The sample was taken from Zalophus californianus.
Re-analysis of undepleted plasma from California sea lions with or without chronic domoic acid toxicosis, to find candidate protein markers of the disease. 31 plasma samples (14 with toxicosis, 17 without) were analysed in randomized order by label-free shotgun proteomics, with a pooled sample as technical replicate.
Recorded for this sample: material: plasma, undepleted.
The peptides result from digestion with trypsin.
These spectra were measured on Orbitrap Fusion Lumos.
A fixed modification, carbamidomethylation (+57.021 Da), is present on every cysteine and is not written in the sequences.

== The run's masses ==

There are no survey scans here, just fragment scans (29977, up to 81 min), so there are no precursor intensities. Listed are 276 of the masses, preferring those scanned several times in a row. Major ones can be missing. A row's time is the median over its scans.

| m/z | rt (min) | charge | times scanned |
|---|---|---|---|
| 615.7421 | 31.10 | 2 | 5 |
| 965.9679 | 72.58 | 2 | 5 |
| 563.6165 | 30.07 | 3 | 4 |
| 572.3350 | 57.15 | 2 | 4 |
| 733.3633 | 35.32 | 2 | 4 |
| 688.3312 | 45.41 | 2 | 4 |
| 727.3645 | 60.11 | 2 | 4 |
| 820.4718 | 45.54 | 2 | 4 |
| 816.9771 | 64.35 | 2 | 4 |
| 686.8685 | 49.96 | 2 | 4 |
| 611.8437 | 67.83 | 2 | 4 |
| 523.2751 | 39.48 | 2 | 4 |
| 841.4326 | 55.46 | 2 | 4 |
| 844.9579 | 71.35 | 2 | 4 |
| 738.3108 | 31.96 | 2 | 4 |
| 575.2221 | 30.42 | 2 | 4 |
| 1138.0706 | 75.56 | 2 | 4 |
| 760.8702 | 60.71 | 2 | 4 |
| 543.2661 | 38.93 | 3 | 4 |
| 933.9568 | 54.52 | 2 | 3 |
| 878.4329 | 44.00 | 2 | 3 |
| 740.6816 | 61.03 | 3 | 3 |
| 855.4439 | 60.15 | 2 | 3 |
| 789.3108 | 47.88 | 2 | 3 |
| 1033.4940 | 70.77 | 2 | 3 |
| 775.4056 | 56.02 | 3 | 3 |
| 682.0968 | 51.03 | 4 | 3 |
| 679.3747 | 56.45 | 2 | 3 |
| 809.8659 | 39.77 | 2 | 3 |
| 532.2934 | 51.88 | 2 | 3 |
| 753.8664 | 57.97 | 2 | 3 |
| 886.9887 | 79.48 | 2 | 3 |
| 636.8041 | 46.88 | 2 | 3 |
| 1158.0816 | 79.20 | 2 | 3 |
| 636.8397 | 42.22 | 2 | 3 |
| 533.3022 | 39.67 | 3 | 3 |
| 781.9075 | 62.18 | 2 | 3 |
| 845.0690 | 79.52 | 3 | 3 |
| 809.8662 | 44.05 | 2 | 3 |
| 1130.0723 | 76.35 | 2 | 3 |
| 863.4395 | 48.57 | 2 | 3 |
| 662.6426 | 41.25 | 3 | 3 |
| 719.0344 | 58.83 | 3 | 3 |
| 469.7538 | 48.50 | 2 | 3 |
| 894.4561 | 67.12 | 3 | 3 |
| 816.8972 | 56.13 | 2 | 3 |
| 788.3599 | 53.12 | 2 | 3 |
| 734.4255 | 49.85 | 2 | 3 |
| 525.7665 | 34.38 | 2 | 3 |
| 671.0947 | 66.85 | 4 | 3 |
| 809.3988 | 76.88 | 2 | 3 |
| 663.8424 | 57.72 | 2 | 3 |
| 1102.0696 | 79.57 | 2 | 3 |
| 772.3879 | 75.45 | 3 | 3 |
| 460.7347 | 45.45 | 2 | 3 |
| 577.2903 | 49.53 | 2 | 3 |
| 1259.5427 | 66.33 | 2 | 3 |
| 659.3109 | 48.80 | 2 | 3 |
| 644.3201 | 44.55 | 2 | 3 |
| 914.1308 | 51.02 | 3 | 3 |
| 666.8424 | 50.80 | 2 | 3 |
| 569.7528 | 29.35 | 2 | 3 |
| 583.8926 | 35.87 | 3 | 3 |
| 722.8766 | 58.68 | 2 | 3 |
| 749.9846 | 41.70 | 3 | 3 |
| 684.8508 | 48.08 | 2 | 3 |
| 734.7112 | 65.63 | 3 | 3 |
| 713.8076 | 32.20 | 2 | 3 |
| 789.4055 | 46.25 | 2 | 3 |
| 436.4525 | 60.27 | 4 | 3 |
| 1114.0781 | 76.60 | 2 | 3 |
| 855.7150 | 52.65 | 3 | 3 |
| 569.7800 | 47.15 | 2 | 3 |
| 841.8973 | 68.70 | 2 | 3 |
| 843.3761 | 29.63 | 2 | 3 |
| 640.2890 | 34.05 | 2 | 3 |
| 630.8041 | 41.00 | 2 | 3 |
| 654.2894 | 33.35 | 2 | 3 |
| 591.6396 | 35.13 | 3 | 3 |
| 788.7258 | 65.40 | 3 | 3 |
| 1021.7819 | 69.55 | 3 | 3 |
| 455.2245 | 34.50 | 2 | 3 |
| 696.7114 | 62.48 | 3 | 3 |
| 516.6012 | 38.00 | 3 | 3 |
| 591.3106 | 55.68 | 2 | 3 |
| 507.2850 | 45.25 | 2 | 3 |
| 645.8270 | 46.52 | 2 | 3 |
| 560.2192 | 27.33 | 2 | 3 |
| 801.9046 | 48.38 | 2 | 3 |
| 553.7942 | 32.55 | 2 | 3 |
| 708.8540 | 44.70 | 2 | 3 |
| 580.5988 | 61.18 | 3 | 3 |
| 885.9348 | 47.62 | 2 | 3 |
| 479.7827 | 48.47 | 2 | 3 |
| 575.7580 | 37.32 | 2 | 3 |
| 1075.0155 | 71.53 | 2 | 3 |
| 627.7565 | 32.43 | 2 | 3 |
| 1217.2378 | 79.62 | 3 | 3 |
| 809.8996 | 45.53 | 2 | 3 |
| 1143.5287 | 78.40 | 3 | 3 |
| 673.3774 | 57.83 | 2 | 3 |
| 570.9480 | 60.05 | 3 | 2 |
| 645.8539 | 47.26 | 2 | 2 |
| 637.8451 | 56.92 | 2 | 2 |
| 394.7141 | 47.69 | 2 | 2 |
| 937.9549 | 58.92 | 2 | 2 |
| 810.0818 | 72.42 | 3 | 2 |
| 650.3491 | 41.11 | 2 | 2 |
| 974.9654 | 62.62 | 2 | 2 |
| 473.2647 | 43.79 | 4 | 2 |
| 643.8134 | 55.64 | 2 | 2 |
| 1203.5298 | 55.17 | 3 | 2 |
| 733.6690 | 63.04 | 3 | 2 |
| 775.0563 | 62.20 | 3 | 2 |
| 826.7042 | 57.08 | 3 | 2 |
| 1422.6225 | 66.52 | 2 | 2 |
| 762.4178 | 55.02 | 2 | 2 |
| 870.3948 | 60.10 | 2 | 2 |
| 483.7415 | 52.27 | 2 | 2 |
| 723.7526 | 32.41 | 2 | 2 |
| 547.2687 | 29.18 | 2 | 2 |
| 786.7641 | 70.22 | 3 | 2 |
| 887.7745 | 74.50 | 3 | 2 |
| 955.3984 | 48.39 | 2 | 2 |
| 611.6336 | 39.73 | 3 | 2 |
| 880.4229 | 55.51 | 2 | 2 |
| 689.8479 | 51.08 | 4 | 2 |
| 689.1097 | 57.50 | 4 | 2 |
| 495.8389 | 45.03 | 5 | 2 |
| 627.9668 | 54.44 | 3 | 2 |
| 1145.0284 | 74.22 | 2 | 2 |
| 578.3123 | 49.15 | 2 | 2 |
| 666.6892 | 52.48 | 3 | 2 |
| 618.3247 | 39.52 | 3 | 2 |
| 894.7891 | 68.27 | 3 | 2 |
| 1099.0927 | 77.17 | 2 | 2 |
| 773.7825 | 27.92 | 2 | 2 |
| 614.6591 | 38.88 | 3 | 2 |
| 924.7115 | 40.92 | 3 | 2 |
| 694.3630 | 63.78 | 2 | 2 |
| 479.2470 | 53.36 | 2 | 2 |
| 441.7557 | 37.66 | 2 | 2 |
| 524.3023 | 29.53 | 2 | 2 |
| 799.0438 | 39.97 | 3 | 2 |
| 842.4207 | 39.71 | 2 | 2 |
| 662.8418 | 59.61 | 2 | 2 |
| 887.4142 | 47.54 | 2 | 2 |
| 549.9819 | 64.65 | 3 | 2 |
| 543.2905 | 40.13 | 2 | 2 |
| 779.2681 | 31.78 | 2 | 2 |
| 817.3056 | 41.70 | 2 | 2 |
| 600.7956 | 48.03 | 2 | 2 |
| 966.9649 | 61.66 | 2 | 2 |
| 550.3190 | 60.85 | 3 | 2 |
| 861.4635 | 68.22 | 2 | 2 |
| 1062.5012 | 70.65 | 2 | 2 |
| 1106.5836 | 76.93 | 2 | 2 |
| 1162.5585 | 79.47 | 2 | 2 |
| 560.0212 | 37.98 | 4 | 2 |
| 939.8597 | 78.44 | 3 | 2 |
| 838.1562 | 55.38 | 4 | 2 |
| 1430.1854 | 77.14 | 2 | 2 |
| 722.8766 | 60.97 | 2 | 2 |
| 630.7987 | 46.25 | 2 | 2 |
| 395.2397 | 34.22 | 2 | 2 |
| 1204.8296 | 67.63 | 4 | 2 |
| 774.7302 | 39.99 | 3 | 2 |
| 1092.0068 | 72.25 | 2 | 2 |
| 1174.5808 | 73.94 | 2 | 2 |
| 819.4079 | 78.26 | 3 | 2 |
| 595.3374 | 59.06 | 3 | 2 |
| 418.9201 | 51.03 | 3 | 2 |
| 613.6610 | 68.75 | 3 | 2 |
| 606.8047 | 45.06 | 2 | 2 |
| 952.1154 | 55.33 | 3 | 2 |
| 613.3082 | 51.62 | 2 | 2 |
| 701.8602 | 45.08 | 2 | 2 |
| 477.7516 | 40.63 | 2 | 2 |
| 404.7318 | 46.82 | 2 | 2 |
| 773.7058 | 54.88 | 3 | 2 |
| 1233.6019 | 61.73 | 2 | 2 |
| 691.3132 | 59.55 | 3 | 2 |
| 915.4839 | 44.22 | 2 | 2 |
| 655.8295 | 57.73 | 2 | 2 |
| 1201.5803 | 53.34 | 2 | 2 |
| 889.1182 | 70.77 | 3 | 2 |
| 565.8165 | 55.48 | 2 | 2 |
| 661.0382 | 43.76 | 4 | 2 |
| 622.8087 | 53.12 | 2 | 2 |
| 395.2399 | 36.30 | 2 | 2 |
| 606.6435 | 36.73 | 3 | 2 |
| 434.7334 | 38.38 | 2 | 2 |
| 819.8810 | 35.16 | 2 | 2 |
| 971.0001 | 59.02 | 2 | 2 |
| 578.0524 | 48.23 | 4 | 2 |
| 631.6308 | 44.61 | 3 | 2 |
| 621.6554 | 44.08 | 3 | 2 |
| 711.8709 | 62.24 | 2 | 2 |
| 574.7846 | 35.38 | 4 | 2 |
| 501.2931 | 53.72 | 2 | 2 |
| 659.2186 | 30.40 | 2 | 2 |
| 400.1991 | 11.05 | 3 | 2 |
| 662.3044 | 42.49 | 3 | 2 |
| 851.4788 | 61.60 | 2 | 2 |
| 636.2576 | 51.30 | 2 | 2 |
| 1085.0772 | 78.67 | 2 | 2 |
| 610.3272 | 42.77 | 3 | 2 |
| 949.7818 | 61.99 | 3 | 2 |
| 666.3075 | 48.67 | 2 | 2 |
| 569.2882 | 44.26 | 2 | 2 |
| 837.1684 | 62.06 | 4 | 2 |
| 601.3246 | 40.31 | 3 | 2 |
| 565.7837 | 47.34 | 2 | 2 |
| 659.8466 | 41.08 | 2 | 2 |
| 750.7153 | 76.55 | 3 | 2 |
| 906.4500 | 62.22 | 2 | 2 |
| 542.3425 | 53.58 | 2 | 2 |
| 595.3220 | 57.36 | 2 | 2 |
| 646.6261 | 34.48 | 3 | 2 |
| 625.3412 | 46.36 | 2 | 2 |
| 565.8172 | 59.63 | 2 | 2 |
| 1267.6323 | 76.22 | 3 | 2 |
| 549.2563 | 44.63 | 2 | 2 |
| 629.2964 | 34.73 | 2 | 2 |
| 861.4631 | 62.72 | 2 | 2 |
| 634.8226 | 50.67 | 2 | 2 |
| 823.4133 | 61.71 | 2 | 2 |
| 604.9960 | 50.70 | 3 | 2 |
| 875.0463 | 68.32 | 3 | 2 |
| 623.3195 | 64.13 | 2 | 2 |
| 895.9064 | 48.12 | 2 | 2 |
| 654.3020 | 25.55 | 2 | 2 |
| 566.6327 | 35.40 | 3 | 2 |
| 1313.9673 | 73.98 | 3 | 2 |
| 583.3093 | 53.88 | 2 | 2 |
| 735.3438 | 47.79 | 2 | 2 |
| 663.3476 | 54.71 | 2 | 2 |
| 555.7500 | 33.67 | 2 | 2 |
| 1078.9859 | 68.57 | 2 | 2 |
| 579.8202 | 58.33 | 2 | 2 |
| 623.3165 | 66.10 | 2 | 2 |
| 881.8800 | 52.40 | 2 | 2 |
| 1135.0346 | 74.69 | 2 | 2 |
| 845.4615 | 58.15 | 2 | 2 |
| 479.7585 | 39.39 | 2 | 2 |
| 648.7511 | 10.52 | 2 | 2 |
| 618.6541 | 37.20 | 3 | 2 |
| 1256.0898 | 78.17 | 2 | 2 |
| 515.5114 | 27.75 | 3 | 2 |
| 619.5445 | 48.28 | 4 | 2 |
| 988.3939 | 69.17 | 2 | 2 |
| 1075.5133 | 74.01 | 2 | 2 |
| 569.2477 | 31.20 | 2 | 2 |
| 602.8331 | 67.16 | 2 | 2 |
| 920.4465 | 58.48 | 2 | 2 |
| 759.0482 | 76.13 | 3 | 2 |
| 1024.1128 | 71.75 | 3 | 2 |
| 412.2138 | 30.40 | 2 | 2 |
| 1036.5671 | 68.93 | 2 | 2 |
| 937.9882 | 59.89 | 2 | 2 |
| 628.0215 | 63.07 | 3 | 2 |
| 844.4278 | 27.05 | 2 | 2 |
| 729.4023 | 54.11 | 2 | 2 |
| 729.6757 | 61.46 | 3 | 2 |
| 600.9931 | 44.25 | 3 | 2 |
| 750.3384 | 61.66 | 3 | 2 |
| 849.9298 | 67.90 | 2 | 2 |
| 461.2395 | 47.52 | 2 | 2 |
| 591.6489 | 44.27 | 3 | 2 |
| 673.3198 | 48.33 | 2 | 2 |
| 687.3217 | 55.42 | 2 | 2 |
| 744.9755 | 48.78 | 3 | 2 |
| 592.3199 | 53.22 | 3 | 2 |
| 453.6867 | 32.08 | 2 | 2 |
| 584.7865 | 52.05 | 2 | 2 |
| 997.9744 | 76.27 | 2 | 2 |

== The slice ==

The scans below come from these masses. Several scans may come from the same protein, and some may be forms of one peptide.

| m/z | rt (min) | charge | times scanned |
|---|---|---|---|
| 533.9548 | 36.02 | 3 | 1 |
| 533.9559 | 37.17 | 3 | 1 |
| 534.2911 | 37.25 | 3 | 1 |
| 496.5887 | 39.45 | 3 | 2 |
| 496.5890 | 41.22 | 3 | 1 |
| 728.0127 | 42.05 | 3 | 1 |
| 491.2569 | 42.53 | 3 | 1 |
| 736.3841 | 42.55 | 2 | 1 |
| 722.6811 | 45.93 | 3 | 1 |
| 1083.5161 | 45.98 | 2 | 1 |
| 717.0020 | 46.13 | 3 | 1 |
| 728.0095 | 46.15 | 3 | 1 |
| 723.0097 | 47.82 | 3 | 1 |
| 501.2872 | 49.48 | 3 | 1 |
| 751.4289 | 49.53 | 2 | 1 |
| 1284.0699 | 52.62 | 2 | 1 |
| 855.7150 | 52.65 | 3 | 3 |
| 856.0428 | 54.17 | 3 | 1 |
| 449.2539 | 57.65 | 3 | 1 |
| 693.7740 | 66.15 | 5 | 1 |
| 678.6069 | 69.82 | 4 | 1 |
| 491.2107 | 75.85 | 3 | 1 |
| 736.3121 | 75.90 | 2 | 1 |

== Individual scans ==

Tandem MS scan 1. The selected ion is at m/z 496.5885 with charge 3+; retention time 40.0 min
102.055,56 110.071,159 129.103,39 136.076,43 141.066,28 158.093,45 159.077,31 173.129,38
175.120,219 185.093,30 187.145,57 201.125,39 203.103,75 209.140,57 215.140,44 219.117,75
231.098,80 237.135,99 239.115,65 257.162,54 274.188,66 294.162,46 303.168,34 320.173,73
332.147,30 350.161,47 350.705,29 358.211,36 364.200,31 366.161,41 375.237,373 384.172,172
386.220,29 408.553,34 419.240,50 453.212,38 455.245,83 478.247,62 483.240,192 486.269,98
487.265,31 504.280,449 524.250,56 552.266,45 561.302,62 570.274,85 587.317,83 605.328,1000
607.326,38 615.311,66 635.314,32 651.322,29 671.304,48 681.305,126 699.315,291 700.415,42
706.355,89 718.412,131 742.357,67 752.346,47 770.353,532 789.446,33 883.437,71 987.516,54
Labelled peaks: y1 at 175.120, y2 at 274.188, y3 at 375.237, y4 at 504.280, y5 at 605.328, y5 2+ at 303.168, y6 at 718.412, y7 at 789.446, b3 at 384.172, b4 at 483.240, b5 at 570.274, b6 at 699.315, b6 2+ at 350.161, b7 at 770.353, b8 at 883.437, y1-NH3 at 158.093, y2-NH3 at 257.162, y3-NH3 at 358.211, y4-H2O at 486.269, y5-H2O at 587.317, y5-H2O 2+ at 294.162, y6-H2O 2+ at 350.705, y7-H2O 2+ at 386.220, y9-H2O at 987.516, b3-CH4SO at 320.173, b3-H2O at 366.161, b4-CH4SO at 419.240, b5-H2O at 552.266, b6-CH4SO at 635.314, b6-H2O at 681.305, b7-CH4SO at 706.355, b7-H2O at 752.346, a2 at 219.117, a4 at 455.245, a7 at 742.357, int TV-CO at 173.129, int LT-CO at 187.145, int TV at 201.125, int TE-CO at 203.103, int VH-CO at 209.140, int LT at 215.140, int TE at 231.098, int VH at 237.135, int TET at 332.147, int HVSE at 453.212, immonium E at 102.055, immonium H at 110.071
ID: M[+15.9949]VHVSEALTETVR (confidence 0.99)

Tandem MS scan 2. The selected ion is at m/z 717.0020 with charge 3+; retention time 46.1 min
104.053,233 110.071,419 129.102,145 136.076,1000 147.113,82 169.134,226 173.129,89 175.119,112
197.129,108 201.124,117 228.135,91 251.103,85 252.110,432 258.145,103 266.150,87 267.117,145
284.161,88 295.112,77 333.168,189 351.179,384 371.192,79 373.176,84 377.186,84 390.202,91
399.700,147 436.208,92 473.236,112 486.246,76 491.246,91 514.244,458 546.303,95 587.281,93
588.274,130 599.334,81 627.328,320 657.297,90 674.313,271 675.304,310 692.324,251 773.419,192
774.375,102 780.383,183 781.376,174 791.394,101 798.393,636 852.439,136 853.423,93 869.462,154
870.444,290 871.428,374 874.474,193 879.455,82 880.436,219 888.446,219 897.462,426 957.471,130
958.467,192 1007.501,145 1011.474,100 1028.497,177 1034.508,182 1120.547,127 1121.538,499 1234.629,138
Labelled peaks: none made
ID: no peptide assigned

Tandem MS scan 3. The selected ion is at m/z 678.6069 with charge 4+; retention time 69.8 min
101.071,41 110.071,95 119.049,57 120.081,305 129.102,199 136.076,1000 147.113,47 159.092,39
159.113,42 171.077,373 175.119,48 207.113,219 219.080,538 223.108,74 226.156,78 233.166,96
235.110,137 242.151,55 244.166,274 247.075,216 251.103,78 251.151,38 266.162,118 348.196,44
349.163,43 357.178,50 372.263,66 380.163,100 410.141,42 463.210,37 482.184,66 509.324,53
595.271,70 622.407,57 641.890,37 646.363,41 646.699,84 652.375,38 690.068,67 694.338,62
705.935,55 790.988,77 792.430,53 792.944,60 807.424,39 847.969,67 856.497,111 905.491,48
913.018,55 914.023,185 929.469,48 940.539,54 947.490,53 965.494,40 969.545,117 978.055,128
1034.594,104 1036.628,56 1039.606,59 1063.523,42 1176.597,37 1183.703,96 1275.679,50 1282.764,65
Labelled peaks: y1 at 147.113, y2 at 244.166, y3 at 372.263, y4 at 509.324, y5 at 622.407, y9 at 1036.628, y10 at 1183.703, y11 at 1282.764, y11 2+ at 641.890, y12 2+ at 705.935, y14 2+ at 790.988, y15 2+ at 856.497, y16 2+ at 914.023, y17 2+ at 978.055, y17 3+ at 652.375, y18 2+ at 1034.594, y18 3+ at 690.068, b2 at 247.075, b3 at 410.141, y1-H2O at 129.102, y2-H2O at 226.156, y17-NH3 2+ at 969.545, a2 at 219.080, int SF-CO at 207.113, int YS-CO at 223.108, int SF at 235.110, int LQ at 242.151, int YS at 251.103, int IH at 251.151, int HK at 266.162, int LQD at 357.178, immonium Q at 101.071, immonium H at 110.071, immonium F at 120.081, immonium Y at 136.076
ID: DMYSFLQDMGLKVFTNAKIHKPK (confidence 0.99)

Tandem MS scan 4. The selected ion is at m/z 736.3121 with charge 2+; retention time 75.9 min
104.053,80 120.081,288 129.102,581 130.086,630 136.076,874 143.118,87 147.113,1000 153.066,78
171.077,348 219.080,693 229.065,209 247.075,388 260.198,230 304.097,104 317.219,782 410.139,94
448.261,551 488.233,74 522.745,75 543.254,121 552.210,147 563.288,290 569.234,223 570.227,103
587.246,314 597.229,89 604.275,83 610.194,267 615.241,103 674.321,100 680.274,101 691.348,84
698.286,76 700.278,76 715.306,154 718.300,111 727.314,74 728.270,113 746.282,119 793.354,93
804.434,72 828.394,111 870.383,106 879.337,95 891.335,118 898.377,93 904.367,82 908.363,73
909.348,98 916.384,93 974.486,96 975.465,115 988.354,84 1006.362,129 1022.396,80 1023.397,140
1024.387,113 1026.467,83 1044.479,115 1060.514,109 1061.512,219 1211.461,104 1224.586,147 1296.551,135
Relative to scan 3, this peptide measures about 1239.79 Da lighter. Recurring here: scan 3's b2, b3 and y1.
Labelled peaks: y1 at 147.113, y2 at 260.198, y3 at 317.219, y4 at 448.261, y5 at 587.246, y6 at 715.306, y7 at 828.394, y8 at 975.465, y8 2+ at 488.233, b2 at 247.075, b3 at 410.139, y1-H2O at 129.102, y1-NH3 at 130.086, y5-H2O at 569.234, y9-H2O at 1044.479, y9-H2O 2+ at 522.745, y10-H2O 2+ at 604.275, b2-H2O at 229.065, b8-H2O at 1006.362, a2 at 219.080, p-H2O 2+ at 727.314, immonium M at 104.053, immonium F at 120.081, immonium Y at 136.076
ID: DMYSFLQDMGLK, carrying an aluminium ion in place of three protons (+23.958 Da) at an undetermined site (confidence 0.90)

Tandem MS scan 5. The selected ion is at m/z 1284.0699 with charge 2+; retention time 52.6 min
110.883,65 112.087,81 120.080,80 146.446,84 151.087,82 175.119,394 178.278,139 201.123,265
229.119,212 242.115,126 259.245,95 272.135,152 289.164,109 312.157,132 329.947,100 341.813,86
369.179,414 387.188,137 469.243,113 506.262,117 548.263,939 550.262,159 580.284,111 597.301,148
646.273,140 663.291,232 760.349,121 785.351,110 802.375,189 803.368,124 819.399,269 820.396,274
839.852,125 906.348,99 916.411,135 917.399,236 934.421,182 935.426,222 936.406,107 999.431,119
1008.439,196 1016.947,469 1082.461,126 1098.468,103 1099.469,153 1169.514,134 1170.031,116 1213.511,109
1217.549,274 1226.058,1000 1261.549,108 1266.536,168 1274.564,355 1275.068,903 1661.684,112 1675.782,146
Labelled peaks: y1 at 175.119, y2 at 289.164, y4 at 548.263, y5 at 663.291, y6 at 819.399, y7 at 934.421, y13 2+ at 839.852, y17 2+ at 1016.947, y20 2+ at 1169.514, y21 2+ at 1226.058, b2 at 229.119, b4 at 387.188, y2-NH3 at 272.135, y5-NH3 at 646.273, y6-NH3 at 802.375, y7-H2O at 916.411, y7-NH3 at 917.399, y13-NH3 at 1661.684, y17-NH3 2+ at 1008.439, y21-NH3 2+ at 1217.549, b3-H2O at 312.157, b4-H2O at 369.179, a2 at 201.123, p-H2O 2+ at 1274.564, p-NH3 2+ at 1275.068, int PGS at 242.115, int PGSLN at 469.243, int PGSLNQ at 597.301, immonium R-NH3 at 112.087, immonium F at 120.080, y6 iso1 at 820.396, y7 iso1 at 935.426
ID: DLTGFPGSLNQQ[+0.9840]EEDDRDCVNR selected as M+1 (confidence 0.30) / DLTGFPGSLNQ[+0.9840]QEEDDRDCVNR selected as M+1 (confidence 0.25) / DLTGFPGSLN[+0.9840]QQEEDDRDCVNR selected as M+1 (confidence 0.20) / DLTGFPGSLNQQEEDDRDCVNR selected as M+2 (confidence 0.15)

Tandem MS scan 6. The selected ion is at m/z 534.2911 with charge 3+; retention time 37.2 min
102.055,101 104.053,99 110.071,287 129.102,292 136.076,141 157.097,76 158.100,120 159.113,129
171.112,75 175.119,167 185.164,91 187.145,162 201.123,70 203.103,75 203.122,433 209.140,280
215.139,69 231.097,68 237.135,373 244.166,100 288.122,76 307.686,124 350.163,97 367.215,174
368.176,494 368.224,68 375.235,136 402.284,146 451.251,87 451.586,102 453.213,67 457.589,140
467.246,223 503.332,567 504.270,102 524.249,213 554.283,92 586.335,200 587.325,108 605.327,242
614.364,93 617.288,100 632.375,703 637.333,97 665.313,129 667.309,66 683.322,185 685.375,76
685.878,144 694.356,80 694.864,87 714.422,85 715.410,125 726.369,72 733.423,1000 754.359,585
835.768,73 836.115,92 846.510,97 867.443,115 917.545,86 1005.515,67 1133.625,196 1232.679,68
Labelled peaks: y3 at 402.284, y4 at 503.332, y5 at 632.375, y6 at 733.423, y6 2+ at 367.215, y7 at 846.510, y8 at 917.545, y10 at 1133.625, y11 at 1232.679, y12 2+ at 685.375, b3 at 368.176, b4 at 467.246, b5 at 554.283, b6 at 683.322, b7 at 754.359, b8 at 867.443, y1-H2O at 129.102, y5-H2O at 614.364, y5-H2O 2+ at 307.686, y6-H2O at 715.410, b3-H2O at 350.163, b6-H2O at 665.313, a2 at 203.122, int LT-CO at 187.145, int TV at 201.123, int TE-CO at 203.103, int VH-CO at 209.140, int LT at 215.139, int TE at 231.097, int VH at 237.135, int SEA at 288.122, int HVSE at 453.213, immonium E at 102.055, immonium M at 104.053, immonium H at 110.071, y12 2+ iso1 at 685.878
ID: MVHVSEALTETVRK selected as M+1 (confidence 0.99)

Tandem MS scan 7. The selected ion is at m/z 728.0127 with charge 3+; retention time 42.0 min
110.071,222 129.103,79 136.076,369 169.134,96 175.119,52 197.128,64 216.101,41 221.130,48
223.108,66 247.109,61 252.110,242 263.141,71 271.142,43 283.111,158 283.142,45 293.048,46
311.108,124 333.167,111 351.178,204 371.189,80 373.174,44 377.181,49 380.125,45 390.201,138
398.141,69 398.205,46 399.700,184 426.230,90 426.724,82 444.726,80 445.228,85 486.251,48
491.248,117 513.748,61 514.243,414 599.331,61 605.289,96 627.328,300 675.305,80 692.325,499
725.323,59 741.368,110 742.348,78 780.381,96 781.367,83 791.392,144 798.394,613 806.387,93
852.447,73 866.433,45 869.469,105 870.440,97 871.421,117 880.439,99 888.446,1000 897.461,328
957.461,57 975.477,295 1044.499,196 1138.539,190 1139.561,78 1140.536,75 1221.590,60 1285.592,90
Labelled peaks: y3 at 390.201, y4 at 491.248, y5 at 605.289, y6 at 692.325, y7 at 791.392, y8 at 888.446, y8 2+ at 444.726, y9 at 975.477, y10 at 1138.539, b2 at 252.110, b3 at 351.178, b4 at 514.243, b5 at 627.328, b6 at 741.368, b6 2+ at 371.189, b7 at 798.394, b7 2+ at 399.700, b8 at 897.461, b9 at 1044.499, y1-H2O at 129.103, y3-NH3 at 373.174, y8-H2O at 870.440, y8-NH3 at 871.421, y9-H2O at 957.461, b3-H2O at 333.167, b7-H2O at 780.381, b7-NH3 at 781.367, b8-NH3 at 880.439, b9-H2O 2+ at 513.748, a4 at 486.251, a5 at 599.331, a8 at 869.469, int PV-CO at 169.134, int PV at 197.128, int VY at 263.141, int NGV at 271.142, int M[+15.9949]Y-CO at 283.111, int M[+15.9949]Y at 311.108, int NVY at 377.181, int M[+15.9949]YS at 398.141, int PVSN at 398.205, immonium H at 110.071, immonium Y at 136.076, y8 2+ iso1 at 445.228
ID: HNVYINGVM[+15.9949]YSPVSNTNEK (confidence 0.99)

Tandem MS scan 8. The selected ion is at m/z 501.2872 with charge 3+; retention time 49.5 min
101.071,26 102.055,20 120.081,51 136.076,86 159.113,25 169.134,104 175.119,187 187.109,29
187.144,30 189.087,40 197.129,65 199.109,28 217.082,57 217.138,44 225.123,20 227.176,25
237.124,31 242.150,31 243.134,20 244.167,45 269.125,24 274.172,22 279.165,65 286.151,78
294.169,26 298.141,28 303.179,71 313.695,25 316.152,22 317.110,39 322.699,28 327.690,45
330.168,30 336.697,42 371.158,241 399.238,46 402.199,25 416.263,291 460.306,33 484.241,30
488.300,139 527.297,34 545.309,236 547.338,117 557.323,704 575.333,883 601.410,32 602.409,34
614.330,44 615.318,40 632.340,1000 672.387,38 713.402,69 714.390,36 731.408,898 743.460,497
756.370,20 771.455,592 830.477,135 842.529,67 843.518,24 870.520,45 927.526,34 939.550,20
Labelled peaks: y1 at 175.119, y2 at 303.179, y3 at 416.263, y4 at 545.309, y5 at 632.340, y6 at 731.408, y7 at 830.477, y8 at 927.526, b4 at 488.300, b5 at 575.333, b6 at 672.387, b6 2+ at 336.697, b7 at 771.455, b8 at 870.520, y2-NH3 at 286.151, y3-NH3 at 399.238, y4-H2O at 527.297, y5-H2O at 614.330, y5-NH3 at 615.318, y6-H2O at 713.402, b5-H2O at 557.323, b5-H2O 2+ at 279.165, b6-H2O 2+ at 327.690, b9-H2O at 939.550, a4 at 460.306, a5 at 547.338, a7 at 743.460, a8 at 842.529, int VS-CO at 159.113, int PV-CO at 169.134, int VS at 187.109, int SE-CO at 189.087, int PV at 197.129, int SE at 217.082, int EL-H2O at 225.123, int LQ at 242.150, int EL at 243.134, int VSE-H2O at 298.141, int VSE at 316.152, int SEL at 330.168, immonium Q at 101.071, immonium E at 102.055, immonium F at 120.081
ID: RLFASPVVSELQR (confidence 0.99)

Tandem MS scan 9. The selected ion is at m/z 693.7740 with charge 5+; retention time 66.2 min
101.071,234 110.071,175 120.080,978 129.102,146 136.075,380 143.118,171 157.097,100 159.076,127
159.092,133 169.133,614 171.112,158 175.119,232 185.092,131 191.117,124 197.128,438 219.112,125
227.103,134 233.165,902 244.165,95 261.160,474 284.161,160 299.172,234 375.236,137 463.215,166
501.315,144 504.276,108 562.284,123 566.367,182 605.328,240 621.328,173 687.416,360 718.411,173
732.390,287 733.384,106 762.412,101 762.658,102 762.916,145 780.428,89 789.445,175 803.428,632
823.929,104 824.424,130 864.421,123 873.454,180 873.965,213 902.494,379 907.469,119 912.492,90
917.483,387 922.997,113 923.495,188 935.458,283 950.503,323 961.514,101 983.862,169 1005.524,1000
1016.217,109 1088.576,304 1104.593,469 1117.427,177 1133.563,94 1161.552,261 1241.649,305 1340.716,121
Labelled peaks: y1 at 175.119, y3 at 375.236, y4 at 504.276, y5 at 605.328, y6 at 718.411, y7 at 789.445, y9 at 1005.524, y10 at 1104.593, y11 at 1241.649, y11 2+ at 621.328, y12 at 1340.716, y24 3+ at 917.483, y25 3+ at 950.503, b2 at 261.160, b9-H2O at 912.492, b16-NH3 2+ at 873.965, a2 at 233.165, int SP-CO at 157.097, int AS at 159.076, int PV-CO at 169.133, int SP at 185.092, int FA-CO at 191.117, int PV at 197.128, int FA at 219.112, int SPV at 284.161, immonium Q at 101.071, immonium H at 110.071, immonium F at 120.080
ID: LFASPVVSELQRGHELTKMVHVSEALTETVR selected as M+1 (confidence 0.90)

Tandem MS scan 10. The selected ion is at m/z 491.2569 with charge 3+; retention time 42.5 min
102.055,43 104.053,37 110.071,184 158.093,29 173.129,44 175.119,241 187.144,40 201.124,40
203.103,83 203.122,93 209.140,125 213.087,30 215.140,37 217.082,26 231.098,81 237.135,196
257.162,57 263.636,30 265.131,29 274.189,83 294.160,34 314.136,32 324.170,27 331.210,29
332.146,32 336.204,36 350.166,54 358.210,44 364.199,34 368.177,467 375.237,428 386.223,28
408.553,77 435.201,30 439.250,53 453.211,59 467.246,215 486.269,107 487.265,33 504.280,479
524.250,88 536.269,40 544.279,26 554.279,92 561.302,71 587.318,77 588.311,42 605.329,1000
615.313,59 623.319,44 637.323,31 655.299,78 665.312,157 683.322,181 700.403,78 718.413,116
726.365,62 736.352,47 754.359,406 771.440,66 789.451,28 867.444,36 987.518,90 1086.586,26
Relative to scan 1, the neutral mass is about 15.99 Da lighter. The peaks in common include that scan's y1, y2, y3, y4, y5, y6 and y7. Moved by the same mass: that scan's b3 to 368.177, b4 to 467.246, b5 to 554.279, b6 to 683.322, b7 to 754.359.
Labelled peaks: y1 at 175.119, y2 at 274.189, y3 at 375.237, y4 at 504.280, y5 at 605.329, y6 at 718.413, y7 at 789.451, b3 at 368.177, b4 at 467.246, b5 at 554.279, b6 at 683.322, b7 at 754.359, b8 at 867.444, y1-NH3 at 158.093, y2-NH3 at 257.162, y3-NH3 at 358.210, y4-H2O at 486.269, y5-H2O at 587.318, y5-H2O 2+ at 294.160, y6-H2O at 700.403, y7-H2O at 771.440, y7-H2O 2+ at 386.223, y9-H2O at 987.518, y10-H2O at 1086.586, b3-H2O at 350.166, b5-H2O at 536.269, b6-H2O at 665.312, b7-H2O at 736.352, a2 at 203.122, a4 at 439.250, a7 at 726.365, int TV-CO at 173.129, int LT-CO at 187.144, int TV at 201.124, int TE-CO at 203.103, int VH-CO at 209.140, int TE-H2O at 213.087, int LT at 215.140, int SE at 217.082, int TE at 231.098, int VH at 237.135, int TET-H2O at 314.136, int HVS at 324.170, int TET at 332.146, int VHV at 336.204, int HVSE at 453.211, immonium E at 102.055, immonium M at 104.053, immonium H at 110.071
ID: MVHVSEALTETVR (confidence 0.99)

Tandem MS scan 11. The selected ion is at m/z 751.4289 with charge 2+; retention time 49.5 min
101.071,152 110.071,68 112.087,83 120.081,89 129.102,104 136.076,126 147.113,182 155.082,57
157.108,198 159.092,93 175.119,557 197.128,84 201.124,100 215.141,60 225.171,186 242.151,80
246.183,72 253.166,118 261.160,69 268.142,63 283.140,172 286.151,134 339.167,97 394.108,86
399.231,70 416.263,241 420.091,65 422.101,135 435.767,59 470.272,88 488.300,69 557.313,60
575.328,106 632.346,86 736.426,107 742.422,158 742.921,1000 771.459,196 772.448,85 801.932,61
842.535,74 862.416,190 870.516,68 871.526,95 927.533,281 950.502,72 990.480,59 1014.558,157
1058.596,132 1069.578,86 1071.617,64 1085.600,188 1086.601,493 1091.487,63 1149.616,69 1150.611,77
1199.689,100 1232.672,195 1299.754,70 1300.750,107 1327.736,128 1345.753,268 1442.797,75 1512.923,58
The same neutral mass as scan 8, in a different charge state and at about the same time. The peaks in common include scan 8's b4, b5, b7, b8, y1, y3, y5 and y8.
Labelled peaks: y1 at 175.119, y3 at 416.263, y5 at 632.346, y8 at 927.533, y9 at 1014.558, y10 at 1085.600, y11 at 1232.672, y12 at 1345.753, b4 at 488.300, b5 at 575.328, b7 at 771.459, b8 at 870.516, b8 2+ at 435.767, b10 at 1086.601, b11 at 1199.689, b12 at 1327.736, y1-H2O at 157.108, y2-NH3 at 286.151, y3-NH3 at 399.231, b2-NH3 at 253.166, b5-H2O at 557.313, b9-H2O 2+ at 470.272, b10-NH3 at 1069.578, a12 at 1299.754, p-H2O 2+ at 742.422, p-NH3 2+ at 742.921, int PV at 197.128, int LQ at 242.151, int LF at 261.160, immonium Q at 101.071, immonium R-NH3 at 112.087, immonium F at 120.081, a12 iso1 at 1300.750
ID: RLFASPVVSELQR (confidence 0.99)

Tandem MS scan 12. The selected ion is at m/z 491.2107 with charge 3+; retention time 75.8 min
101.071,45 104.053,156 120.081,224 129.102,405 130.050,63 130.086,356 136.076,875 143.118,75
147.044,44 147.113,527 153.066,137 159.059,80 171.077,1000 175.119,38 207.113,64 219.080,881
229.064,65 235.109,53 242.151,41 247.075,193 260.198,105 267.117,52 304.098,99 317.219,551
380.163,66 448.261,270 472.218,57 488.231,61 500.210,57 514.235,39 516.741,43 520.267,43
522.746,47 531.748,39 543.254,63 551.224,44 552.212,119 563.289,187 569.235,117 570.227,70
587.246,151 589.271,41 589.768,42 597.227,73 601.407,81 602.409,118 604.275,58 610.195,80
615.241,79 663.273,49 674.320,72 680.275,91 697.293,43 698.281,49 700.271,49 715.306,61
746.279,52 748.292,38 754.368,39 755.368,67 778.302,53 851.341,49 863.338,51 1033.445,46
Same neutral mass as scan 4, in a different charge state and at about the same time. Recurring here: that scan's b2, y1, y2, y3, y4, y5, y6 and y8 2+.
Labelled peaks: y1 at 147.113, y2 at 260.198, y3 at 317.219, y4 at 448.261, y5 at 587.246, y6 at 715.306, y8 2+ at 488.231, y9 2+ at 531.748, b2 at 247.075, y1-H2O at 129.102, y1-NH3 at 130.086, y5-H2O at 569.235, y6-H2O at 697.293, y6-NH3 at 698.281, y9-H2O 2+ at 522.746, y10-H2O 2+ at 604.275, b2-H2O at 229.064, a2 at 219.080, int SF-CO at 207.113, int SF at 235.109, int LQ at 242.151, immonium Q at 101.071, immonium M at 104.053, immonium F at 120.081, immonium Y at 136.076
ID: DMYSFLQDMGLK with an aluminium ion in place of three protons (+23.958 Da) (unlocalised) (confidence 0.90)

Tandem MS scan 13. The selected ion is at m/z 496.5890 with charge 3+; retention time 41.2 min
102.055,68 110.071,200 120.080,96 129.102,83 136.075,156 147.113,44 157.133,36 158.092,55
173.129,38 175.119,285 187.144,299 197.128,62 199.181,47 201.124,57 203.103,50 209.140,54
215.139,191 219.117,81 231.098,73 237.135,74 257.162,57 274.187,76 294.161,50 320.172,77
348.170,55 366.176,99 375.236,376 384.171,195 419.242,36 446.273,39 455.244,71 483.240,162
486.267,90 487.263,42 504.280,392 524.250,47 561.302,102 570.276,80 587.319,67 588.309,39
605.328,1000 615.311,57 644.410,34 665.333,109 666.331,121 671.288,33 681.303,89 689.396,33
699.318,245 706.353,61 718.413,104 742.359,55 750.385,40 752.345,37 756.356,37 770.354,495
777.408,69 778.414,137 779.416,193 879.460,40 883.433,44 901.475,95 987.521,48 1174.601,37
Same precursor as scan 1. Recurring here: scan 1's b7, b8, y1, y2, y3, y4, y5 and y6.
Labelled peaks: y1 at 175.119, y2 at 274.187, y3 at 375.236, y4 at 504.280, y5 at 605.328, y6 at 718.413, b3 at 384.171, b4 at 483.240, b5 at 570.276, b6 at 699.318, b7 at 770.354, b8 at 883.433, y1-NH3 at 158.092, y2-NH3 at 257.162, y4-H2O at 486.267, y5-H2O at 587.319, y5-H2O 2+ at 294.161, y8-NH3 at 901.475, y9-H2O at 987.521, b3-CH4SO at 320.172, b4-CH4SO at 419.242, b6-H2O at 681.303, b7-CH4SO at 706.353, b7-H2O at 752.345, a2 at 219.117, a4 at 455.244, a7 at 742.359, int TV-CO at 173.129, int LT-CO at 187.144, int LT-H2O at 197.128, int TV at 201.124, int TE-CO at 203.103, int VH-CO at 209.140, int LT at 215.139, int TE at 231.098, int VH at 237.135, immonium E at 102.055, immonium H at 110.071
ID: M[+15.9949]VHVSEALTETVR (confidence 0.98)

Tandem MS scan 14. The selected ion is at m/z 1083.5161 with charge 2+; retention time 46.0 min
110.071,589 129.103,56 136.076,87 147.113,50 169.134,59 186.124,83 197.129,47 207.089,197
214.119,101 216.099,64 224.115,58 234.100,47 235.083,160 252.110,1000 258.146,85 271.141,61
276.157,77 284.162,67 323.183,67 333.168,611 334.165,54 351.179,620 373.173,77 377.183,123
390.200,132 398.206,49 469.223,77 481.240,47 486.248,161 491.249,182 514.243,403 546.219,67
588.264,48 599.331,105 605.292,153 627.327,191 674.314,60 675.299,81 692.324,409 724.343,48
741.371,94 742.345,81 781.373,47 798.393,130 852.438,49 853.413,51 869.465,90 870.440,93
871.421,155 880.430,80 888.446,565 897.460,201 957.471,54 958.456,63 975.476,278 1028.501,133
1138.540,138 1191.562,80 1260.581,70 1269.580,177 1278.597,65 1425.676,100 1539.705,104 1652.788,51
Compared with scan 7, the neutral mass is about 16.00 Da lighter. Recurring here: that scan's b8, y3, y4, y5, y6, y8, y9 and y10. Shifted by that mass: scan 7's b9 to 1028.501.
Labelled peaks: y1 at 147.113, y2 at 276.157, y3 at 390.200, y4 at 491.249, y5 at 605.292, y6 at 692.324, y8 at 888.446, y9 at 975.476, y10 at 1138.540, y11 at 1269.580, y13 at 1425.676, y14 at 1539.705, y15 at 1652.788, b2 at 252.110, b3 at 351.179, b4 at 514.243, b5 at 627.327, b6 at 741.371, b7 at 798.393, b8 at 897.460, b9 at 1028.501, b10 at 1191.562, b11 at 1278.597, b14 2+ at 781.373, y1-H2O at 129.103, y2-H2O at 258.146, y3-NH3 at 373.173, y5-NH3 at 588.264, y6-H2O at 674.314, y6-NH3 at 675.299, y8-H2O at 870.440, y8-NH3 at 871.421, y9-H2O at 957.471, y9-NH3 at 958.456, b2-H2O at 234.100, b2-NH3 at 235.083, b3-H2O at 333.168, b6-NH3 at 724.343, b8-NH3 at 880.430, b11-H2O at 1260.581, a2 at 224.115, a3 at 323.183, a4 at 486.248, a5 at 599.331, a8 at 869.465, int PV-CO at 169.134, int NV-CO at 186.124, int PV at 197.129, int NV at 214.119, int NT at 216.099, int NGV at 271.141, int SPV at 284.162, int NVY at 377.183, int PVSN at 398.206, immonium H at 110.071, immonium Y at 136.076
ID: HNVYINGVMYSPVSNTNEK (confidence 0.99)

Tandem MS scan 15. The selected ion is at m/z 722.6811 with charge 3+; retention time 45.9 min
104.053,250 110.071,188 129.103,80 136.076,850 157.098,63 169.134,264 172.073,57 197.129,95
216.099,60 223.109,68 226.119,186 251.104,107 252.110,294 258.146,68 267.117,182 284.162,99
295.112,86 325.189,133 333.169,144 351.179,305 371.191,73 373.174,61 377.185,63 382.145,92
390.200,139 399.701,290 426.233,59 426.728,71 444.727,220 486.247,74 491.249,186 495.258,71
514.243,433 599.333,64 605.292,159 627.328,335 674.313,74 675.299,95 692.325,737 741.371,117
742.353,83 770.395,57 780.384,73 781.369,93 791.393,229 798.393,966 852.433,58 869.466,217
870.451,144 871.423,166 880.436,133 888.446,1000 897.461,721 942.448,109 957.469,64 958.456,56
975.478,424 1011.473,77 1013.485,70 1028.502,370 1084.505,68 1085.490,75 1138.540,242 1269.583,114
Same neutral mass as scan 14, in a different charge state and at about the same time. Recurring here: scan 14's y3, y4, y5, y6, y8, y9, y10 and y11.
Labelled peaks: y3 at 390.200, y4 at 491.249, y5 at 605.292, y6 at 692.325, y7 at 791.393, y8 at 888.446, y8 2+ at 444.727, y9 at 975.478, y10 at 1138.540, y11 at 1269.583, b2 at 252.110, b3 at 351.179, b4 at 514.243, b5 at 627.328, b6 at 741.371, b6 2+ at 371.191, b7 at 798.393, b7 2+ at 399.701, b8 at 897.461, b9 at 1028.502, y1-H2O at 129.103, y2-H2O at 258.146, y3-NH3 at 373.174, y6-H2O at 674.313, y6-NH3 at 675.299, y8-NH3 at 871.423, y9-H2O at 957.469, y9-NH3 at 958.456, b3-H2O at 333.169, b7-H2O at 780.384, b8-NH3 at 880.436, b9-NH3 at 1011.473, a4 at 486.247, a5 at 599.333, a7 at 770.395, a8 at 869.466, int GV at 157.098, int PV-CO at 169.134, int NG at 172.073, int PV at 197.129, int NT at 216.099, int YS-CO at 223.109, int YS at 251.104, int MY-CO at 267.117, int SPV at 284.162, int MY at 295.112, int NVY at 377.185, int MYS at 382.145, immonium M at 104.053, immonium H at 110.071, immonium Y at 136.076
ID: HNVYINGVMYSPVSNTNEK (confidence 0.99)

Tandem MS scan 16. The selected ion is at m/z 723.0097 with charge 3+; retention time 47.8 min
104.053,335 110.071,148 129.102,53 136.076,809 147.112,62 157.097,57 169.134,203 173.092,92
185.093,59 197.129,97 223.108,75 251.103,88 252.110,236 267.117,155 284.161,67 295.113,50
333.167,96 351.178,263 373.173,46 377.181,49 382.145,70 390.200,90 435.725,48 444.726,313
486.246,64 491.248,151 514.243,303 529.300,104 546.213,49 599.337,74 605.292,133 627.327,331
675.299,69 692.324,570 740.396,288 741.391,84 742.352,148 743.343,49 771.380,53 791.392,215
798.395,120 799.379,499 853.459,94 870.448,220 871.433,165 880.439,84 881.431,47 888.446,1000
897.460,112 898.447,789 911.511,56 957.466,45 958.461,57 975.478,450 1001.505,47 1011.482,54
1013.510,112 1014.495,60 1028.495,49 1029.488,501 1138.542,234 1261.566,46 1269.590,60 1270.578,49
Relative to scan 15, this peptide measures about 0.99 Da heavier. The peaks in common include that scan's y5, y6, y7, y8, y8 2+, y9, y10 and y11. Shifted by that mass: that scan's b6 to 742.352, b7 to 799.379, b8 to 898.447, b9 to 1029.488.
Labelled peaks: y1 at 147.112, y3 at 390.200, y4 at 491.248, y5 at 605.292, y6 at 692.324, y7 at 791.392, y8 at 888.446, y8 2+ at 444.726, y9 at 975.478, y10 at 1138.542, y11 at 1269.590, y17 2+ at 958.461, b2 at 252.110, b3 at 351.178, b4 at 514.243, b5 at 627.327, b6 at 742.352, b7 at 799.379, b8 at 898.447, b9 at 1029.488, y1-H2O at 129.102, y3-NH3 at 373.173, y6-NH3 at 675.299, y8-H2O 2+ at 435.725, y9-H2O at 957.466, b3-H2O at 333.167, b8-H2O at 880.439, b9-H2O at 1011.482, b11-H2O at 1261.566, a4 at 486.246, a5 at 599.337, a7 at 771.380, a8 at 870.448, int GV at 157.097, int PV-CO at 169.134, int SP at 185.093, int PV at 197.129, int YS-CO at 223.108, int YS at 251.103, int MY-CO at 267.117, int SPV at 284.161, int MY at 295.113, int NVY at 377.181, int MYS at 382.145, immonium M at 104.053, immonium H at 110.071, immonium Y at 136.076
ID: HNVYIN[+0.9840]GVMYSPVSNTNEK (confidence 0.99)

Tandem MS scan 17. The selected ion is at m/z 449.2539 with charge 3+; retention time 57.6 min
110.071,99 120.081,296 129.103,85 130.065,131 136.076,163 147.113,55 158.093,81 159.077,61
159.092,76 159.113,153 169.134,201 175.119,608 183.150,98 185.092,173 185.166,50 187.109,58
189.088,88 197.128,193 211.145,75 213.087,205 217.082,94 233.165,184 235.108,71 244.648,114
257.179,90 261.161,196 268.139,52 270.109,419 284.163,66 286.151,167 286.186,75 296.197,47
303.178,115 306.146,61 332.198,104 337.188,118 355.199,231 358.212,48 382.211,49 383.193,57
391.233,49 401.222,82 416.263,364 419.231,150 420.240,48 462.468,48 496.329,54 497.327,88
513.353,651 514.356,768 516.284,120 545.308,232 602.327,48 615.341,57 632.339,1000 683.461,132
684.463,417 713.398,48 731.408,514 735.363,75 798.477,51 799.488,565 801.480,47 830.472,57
Compared with scan 8, the neutral mass is about 156.10 Da lighter. The peaks in common include that scan's y1, y2, y3, y4, y5, y6 and y7. Moved by the same mass: that scan's b4 to 332.198 (b3 here), b5 to 419.231 (b4 here), b6 to 516.284 (b5 here).
Labelled peaks: y1 at 175.119, y2 at 303.178, y3 at 416.263, y4 at 545.308, y5 at 632.339, y6 at 731.408, y7 at 830.472, b2 at 261.161, b3 at 332.198, b4 at 419.231, b5 at 516.284, y1-NH3 at 158.093, y2-NH3 at 286.151, y6-H2O at 713.398, b4-H2O at 401.222, a2 at 233.165, a4 at 391.233, int SPV at 284.163, int PVV at 296.197, int FAS at 306.146, int ASPV at 355.199, immonium F at 120.081
ID: LFASPVVSELQR (confidence 0.99)

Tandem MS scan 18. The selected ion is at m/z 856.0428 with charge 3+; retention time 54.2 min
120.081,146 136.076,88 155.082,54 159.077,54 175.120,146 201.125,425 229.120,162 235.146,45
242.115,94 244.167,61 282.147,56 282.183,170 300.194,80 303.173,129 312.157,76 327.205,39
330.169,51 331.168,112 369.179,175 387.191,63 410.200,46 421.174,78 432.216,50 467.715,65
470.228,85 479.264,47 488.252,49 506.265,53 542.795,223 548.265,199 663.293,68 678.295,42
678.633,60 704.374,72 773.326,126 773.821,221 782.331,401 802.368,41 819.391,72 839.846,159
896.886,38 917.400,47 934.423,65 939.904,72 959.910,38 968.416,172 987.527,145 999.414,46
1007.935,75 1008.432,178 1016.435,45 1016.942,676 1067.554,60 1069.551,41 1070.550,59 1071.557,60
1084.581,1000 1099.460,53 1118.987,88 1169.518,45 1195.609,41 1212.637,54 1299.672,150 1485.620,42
Labelled peaks: y1 at 175.120, y4 at 548.265, y5 at 663.293, y6 at 819.391, y6 2+ at 410.200, y7 at 934.423, y7 2+ at 467.715, y12 2+ at 782.331, y13 2+ at 839.846, y15 2+ at 939.904, y16 2+ at 968.416, y17 2+ at 1016.942, y19 2+ at 1118.987, y20 2+ at 1169.518, b2 at 229.120, b3 at 330.169, b4 at 387.191, y6-NH3 at 802.368, y7-NH3 at 917.400, y12-H2O 2+ at 773.326, y12-NH3 2+ at 773.821, y16-NH3 2+ at 959.910, y17-H2O 2+ at 1007.935, y17-NH3 2+ at 1008.432, b3-H2O at 312.157, b4-H2O at 369.179, a2 at 201.125, int PG at 155.082, int TG at 159.077, int PGS at 242.115, int PGSLN[+0.9840] at 470.228, immonium F at 120.081
ID: DLTGFPGSLN[+0.9840]QQEEDDRDCVNR (confidence 0.95)

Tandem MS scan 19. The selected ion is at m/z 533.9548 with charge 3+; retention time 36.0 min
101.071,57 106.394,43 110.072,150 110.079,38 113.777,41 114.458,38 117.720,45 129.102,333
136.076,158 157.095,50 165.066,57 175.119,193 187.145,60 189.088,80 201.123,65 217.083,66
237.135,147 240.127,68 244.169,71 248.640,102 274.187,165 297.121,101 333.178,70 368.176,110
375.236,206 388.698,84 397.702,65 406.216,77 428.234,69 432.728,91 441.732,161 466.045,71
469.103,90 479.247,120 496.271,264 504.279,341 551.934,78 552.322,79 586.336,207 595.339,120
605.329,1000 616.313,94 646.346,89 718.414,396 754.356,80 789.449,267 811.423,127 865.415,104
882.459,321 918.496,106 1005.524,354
Compared with scan 10, this peptide measures about 128.09 Da heavier. Shared peaks include that scan's y1, y2, y3, y4, y5, y6 and y7. Moved by the same mass: that scan's b3 to 496.271 (b4 here), b4 to 595.339 (b5 here), b6 to 811.423 (b7 here), b7 to 882.459 (b8 here).
Labelled peaks: y1 at 175.119, y2 at 274.187, y3 at 375.236, y4 at 504.279, y5 at 605.329, y6 at 718.414, y7 at 789.449, y8 at 918.496, y9 at 1005.524, b4 at 496.271, b4 2+ at 248.640, b5 at 595.339, b7 at 811.423, b7 2+ at 406.216, b8 at 882.459, b8 2+ at 441.732, b4-NH3 at 479.247, b4-NH3 2+ at 240.127, b6-NH3 2+ at 333.178, b7-NH3 2+ at 397.702, b8-NH3 at 865.415, b8-H2O 2+ at 432.728, int SE-CO at 189.088, int TV at 201.123, int SE at 217.083, int VH at 237.135, int MVH at 368.176, immonium H at 110.072
ID: KMVHVSEALTETVR (confidence 0.99)

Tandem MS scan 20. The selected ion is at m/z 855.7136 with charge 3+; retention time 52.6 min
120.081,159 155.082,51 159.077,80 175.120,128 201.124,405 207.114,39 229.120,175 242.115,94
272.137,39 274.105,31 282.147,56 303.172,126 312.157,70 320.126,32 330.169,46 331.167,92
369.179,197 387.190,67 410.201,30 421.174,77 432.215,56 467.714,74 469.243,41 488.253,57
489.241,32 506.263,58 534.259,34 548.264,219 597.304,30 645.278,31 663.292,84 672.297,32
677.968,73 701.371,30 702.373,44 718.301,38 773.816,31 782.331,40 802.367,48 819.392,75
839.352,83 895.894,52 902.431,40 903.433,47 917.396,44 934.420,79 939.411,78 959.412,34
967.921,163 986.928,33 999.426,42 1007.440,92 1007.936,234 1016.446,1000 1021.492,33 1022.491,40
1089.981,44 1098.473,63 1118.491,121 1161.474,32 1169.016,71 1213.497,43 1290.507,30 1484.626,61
Against scan 18, this peptide measures about 0.99 Da lighter. Recurring here: that scan's y1, y4, y5, y6, y6 2+, y7, y7 2+ and y12 2+. Moved by the same mass, divided by the ion's charge: that scan's y13 2+ to 839.352, y15 2+ to 939.411, y16 2+ to 967.921, y17 2+ to 1016.446, y19 2+ to 1118.491.
Labelled peaks: y1 at 175.120, y4 at 548.264, y5 at 663.292, y6 at 819.392, y6 2+ at 410.201, y7 at 934.420, y7 2+ at 467.714, y11 2+ at 718.301, y12 2+ at 782.331, y13 2+ at 839.352, y14 2+ at 895.894, y15 2+ at 939.411, y16 2+ at 967.921, y17 2+ at 1016.446, y18 2+ at 1089.981, y19 2+ at 1118.491, y20 2+ at 1169.016, b2 at 229.120, b3 at 330.169, b4 at 387.190, b5 at 534.259, y2-NH3 at 272.137, y5-H2O at 645.278, y6-NH3 at 802.367, y7-NH3 at 917.396, y9-NH3 at 1161.474, y10-NH3 at 1290.507, y12-NH3 2+ at 773.816, y16-NH3 2+ at 959.412, y17-H2O 2+ at 1007.440, y17-NH3 2+ at 1007.936, b3-H2O at 312.157, b4-H2O at 369.179, a2 at 201.124, a5 at 506.263, int PG at 155.082, int TG at 159.077, int PGS at 242.115, int PGSLN at 469.243, int PGSLNQ at 597.304, immonium F at 120.081
ID: DLTGFPGSLNQQEEDDRDCVNR (confidence 0.99)

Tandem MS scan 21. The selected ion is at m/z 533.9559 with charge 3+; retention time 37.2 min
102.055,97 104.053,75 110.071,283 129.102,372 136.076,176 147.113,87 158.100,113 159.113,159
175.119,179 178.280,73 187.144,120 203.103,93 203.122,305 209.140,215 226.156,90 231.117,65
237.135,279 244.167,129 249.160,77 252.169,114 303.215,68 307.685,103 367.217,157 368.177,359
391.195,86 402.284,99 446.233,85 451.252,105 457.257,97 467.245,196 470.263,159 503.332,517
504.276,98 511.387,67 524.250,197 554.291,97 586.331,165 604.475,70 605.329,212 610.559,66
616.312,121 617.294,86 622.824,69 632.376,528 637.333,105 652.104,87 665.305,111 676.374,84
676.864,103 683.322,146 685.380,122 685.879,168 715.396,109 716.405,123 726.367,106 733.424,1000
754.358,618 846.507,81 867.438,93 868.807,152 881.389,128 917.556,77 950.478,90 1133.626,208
Against scan 10, the neutral mass is about 128.10 Da heavier. Recurring here: that scan's b3, b4, b6, b7 and b8. Shifted by that mass: scan 10's y1 to 303.215 (y2 here), y2 to 402.284 (y3 here), y3 to 503.332 (y4 here), y4 to 632.376 (y5 here), y5 to 733.424 (y6 here).
Labelled peaks: y1 at 147.113, y2 at 303.215, y3 at 402.284, y4 at 503.332, y4 2+ at 252.169, y5 at 632.376, y6 at 733.424, y6 2+ at 367.217, y7 at 846.507, y10 at 1133.626, y12 2+ at 685.380, y12 3+ at 457.257, b2 at 231.117, b3 at 368.177, b4 at 467.245, b6 at 683.322, b7 at 754.358, b8 at 867.438, y1-H2O at 129.102, y5-H2O 2+ at 307.685, y12-H2O 2+ at 676.374, y12-NH3 2+ at 676.864, b6-H2O at 665.305, b9-H2O at 950.478, a2 at 203.122, a7 at 726.367, int VH-CO at 209.140, int VH at 237.135, immonium E at 102.055, immonium M at 104.053, immonium H at 110.071, y12 2+ iso1 at 685.879
ID: MVHVSEALTETVRK (confidence 0.99)

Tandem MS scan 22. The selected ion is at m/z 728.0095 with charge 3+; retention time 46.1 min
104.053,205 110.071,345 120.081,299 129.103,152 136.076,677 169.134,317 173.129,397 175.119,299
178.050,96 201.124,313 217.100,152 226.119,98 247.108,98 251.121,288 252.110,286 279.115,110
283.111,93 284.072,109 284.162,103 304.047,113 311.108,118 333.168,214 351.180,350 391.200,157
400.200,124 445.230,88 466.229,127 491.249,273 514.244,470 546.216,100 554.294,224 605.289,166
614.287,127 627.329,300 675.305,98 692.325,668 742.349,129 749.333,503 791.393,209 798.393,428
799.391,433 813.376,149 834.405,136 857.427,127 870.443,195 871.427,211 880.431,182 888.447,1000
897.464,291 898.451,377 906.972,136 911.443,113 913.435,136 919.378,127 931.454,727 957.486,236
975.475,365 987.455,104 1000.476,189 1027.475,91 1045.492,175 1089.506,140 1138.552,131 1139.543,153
Same precursor as scan 7, but 4 min later. Recurring here: that scan's b8, y4, y5, y6, y7, y8, y9 and y10.
Labelled peaks: y4 at 491.249, y5 at 605.289, y6 at 692.325, y7 at 791.393, y8 at 888.447, y9 at 975.475, y10 at 1138.552, b2 at 252.110, b3 at 351.180, b4 at 514.244, b5 at 627.329, b7 at 798.393, b8 at 897.464, y1-H2O at 129.103, y8-H2O at 870.443, y8-NH3 at 871.427, b3-H2O at 333.168, b8-NH3 at 880.431, b9-NH3 at 1027.475, int M[+15.9949]Y-CO at 283.111, int SPV at 284.162, int M[+15.9949]Y at 311.108, int YIN at 391.200, immonium M at 104.053, immonium H at 110.071, immonium Y at 136.076, b7 iso1 at 799.391
ID: HNVYINGVM[+15.9949]YSPVSNTNEK (confidence 0.99)

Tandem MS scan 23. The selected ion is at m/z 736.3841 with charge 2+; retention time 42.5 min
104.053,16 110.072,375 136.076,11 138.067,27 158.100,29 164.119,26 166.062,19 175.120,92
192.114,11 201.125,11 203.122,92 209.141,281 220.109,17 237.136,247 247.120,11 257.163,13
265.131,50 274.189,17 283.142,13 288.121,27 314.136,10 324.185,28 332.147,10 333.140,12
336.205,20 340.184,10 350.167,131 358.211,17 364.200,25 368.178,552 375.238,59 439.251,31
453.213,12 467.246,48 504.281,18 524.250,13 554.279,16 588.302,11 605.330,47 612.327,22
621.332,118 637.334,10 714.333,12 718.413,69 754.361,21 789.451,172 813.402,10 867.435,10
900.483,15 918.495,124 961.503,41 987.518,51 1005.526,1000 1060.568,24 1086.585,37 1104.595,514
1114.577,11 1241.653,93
The same neutral mass as scan 10, at another charge and at about the same time. The peaks in common include that scan's b7, y1, y2, y3, y4, y5, y6 and y7.
Labelled peaks: y1 at 175.120, y2 at 274.189, y3 at 375.238, y4 at 504.281, y5 at 605.330, y6 at 718.413, y7 at 789.451, y8 at 918.495, y9 at 1005.526, y10 at 1104.595, y11 at 1241.653, y11 2+ at 621.332, b3 at 368.178, b4 at 467.246, b5 at 554.279, b7 at 754.361, y2-NH3 at 257.163, y3-NH3 at 358.211, y5-NH3 at 588.302, y8-H2O at 900.483, y9-H2O at 987.518, y10-H2O at 1086.585, y11-H2O 2+ at 612.327, b3-H2O at 350.167, a2 at 203.122, a3 at 340.184, a4 at 439.251, int TV at 201.125, int VH-CO at 209.141, int VH at 237.136, int SEA at 288.121, int TET-H2O at 314.136, int TET at 332.147, int VHV at 336.205, int HVSE at 453.213, immonium M at 104.053, immonium H at 110.072
ID: MVHVSEALTETVR (confidence 0.99)

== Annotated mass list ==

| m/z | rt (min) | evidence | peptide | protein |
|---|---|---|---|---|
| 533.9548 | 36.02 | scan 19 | KMVHVSEALTETVR | Alpha-2-macroglobulin (A0A6J2D0A8) |
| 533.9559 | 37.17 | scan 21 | MVHVSEALTETVRK | Alpha-2-macroglobulin (A0A6J2D0A8) |
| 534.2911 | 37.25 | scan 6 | MVHVSEALTETVRK selected as M+1 | Alpha-2-macroglobulin (A0A6J2D0A8) |
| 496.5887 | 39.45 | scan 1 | M[+15.9949]VHVSEALTETVR | Alpha-2-macroglobulin (A0A6J2D0A8) |
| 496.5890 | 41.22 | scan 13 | M[+15.9949]VHVSEALTETVR | Alpha-2-macroglobulin (A0A6J2D0A8) |
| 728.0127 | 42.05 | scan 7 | HNVYINGVM[+15.9949]YSPVSNTNEK | Alpha-2-macroglobulin (A0A6J2D0A8) |
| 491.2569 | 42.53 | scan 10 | MVHVSEALTETVR | Alpha-2-macroglobulin (A0A6J2D0A8) |
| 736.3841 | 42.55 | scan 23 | MVHVSEALTETVR | Alpha-2-macroglobulin (A0A6J2D0A8) |
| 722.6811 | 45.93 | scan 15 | HNVYINGVMYSPVSNTNEK | Alpha-2-macroglobulin (A0A6J2D0A8) |
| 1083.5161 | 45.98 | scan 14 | HNVYINGVMYSPVSNTNEK | Alpha-2-macroglobulin (A0A6J2D0A8) |
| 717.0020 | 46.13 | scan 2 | unassigned | - |
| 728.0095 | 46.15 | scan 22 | HNVYINGVM[+15.9949]YSPVSNTNEK | Alpha-2-macroglobulin (A0A6J2D0A8) |
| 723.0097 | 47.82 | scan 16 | HNVYIN[+0.9840]GVMYSPVSNTNEK | Alpha-2-macroglobulin (A0A6J2D0A8) |
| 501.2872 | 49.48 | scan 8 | RLFASPVVSELQR | Alpha-2-macroglobulin (A0A6J2D0A8) |
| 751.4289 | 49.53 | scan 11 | RLFASPVVSELQR | Alpha-2-macroglobulin (A0A6J2D0A8) |
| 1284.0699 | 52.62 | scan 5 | DLTGFPGSLNQQ[+0.9840]EEDDRDCVNR selected as M+1 (uncertain) | Alpha-2-macroglobulin (A0A6J2D0A8) |
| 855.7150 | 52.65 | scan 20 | DLTGFPGSLNQQEEDDRDCVNR | Alpha-2-macroglobulin (A0A6J2D0A8) |
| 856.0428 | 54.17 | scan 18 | DLTGFPGSLN[+0.9840]QQEEDDRDCVNR | Alpha-2-macroglobulin (A0A6J2D0A8) |
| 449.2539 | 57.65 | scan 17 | LFASPVVSELQR | Alpha-2-macroglobulin (A0A6J2D0A8) |
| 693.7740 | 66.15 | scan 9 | LFASPVVSELQRGHELTKMVHVSEALTETVR selected as M+1 | Alpha-2-macroglobulin (A0A6J2D0A8) |
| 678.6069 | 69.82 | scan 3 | DMYSFLQDMGLKVFTNAKIHKPK | Alpha-2-macroglobulin (A0A6J2D0A8) |
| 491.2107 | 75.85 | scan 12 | DMYSFLQDMGLK, carrying an aluminium ion in place of three protons (+23.958 Da) at an undetermined site | Alpha-2-macroglobulin (A0A6J2D0A8) |
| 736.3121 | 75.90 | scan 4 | DMYSFLQDMGLK, carrying an aluminium ion in place of three protons (+23.958 Da) at an undetermined site | Alpha-2-macroglobulin (A0A6J2D0A8) |

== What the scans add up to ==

- Scans 1, 3, 4, 5, 6, 7, 8, 9, 10, 11, 12, 13, 14, 15, 16, 17, 18, 19, 20, 21, 22 and 23: 10 peptides of Alpha-2-macroglobulin (LOC113922167, A0A6J2D0A8). These scans cover residues 626-689 and 704-736 of its 1480 residues.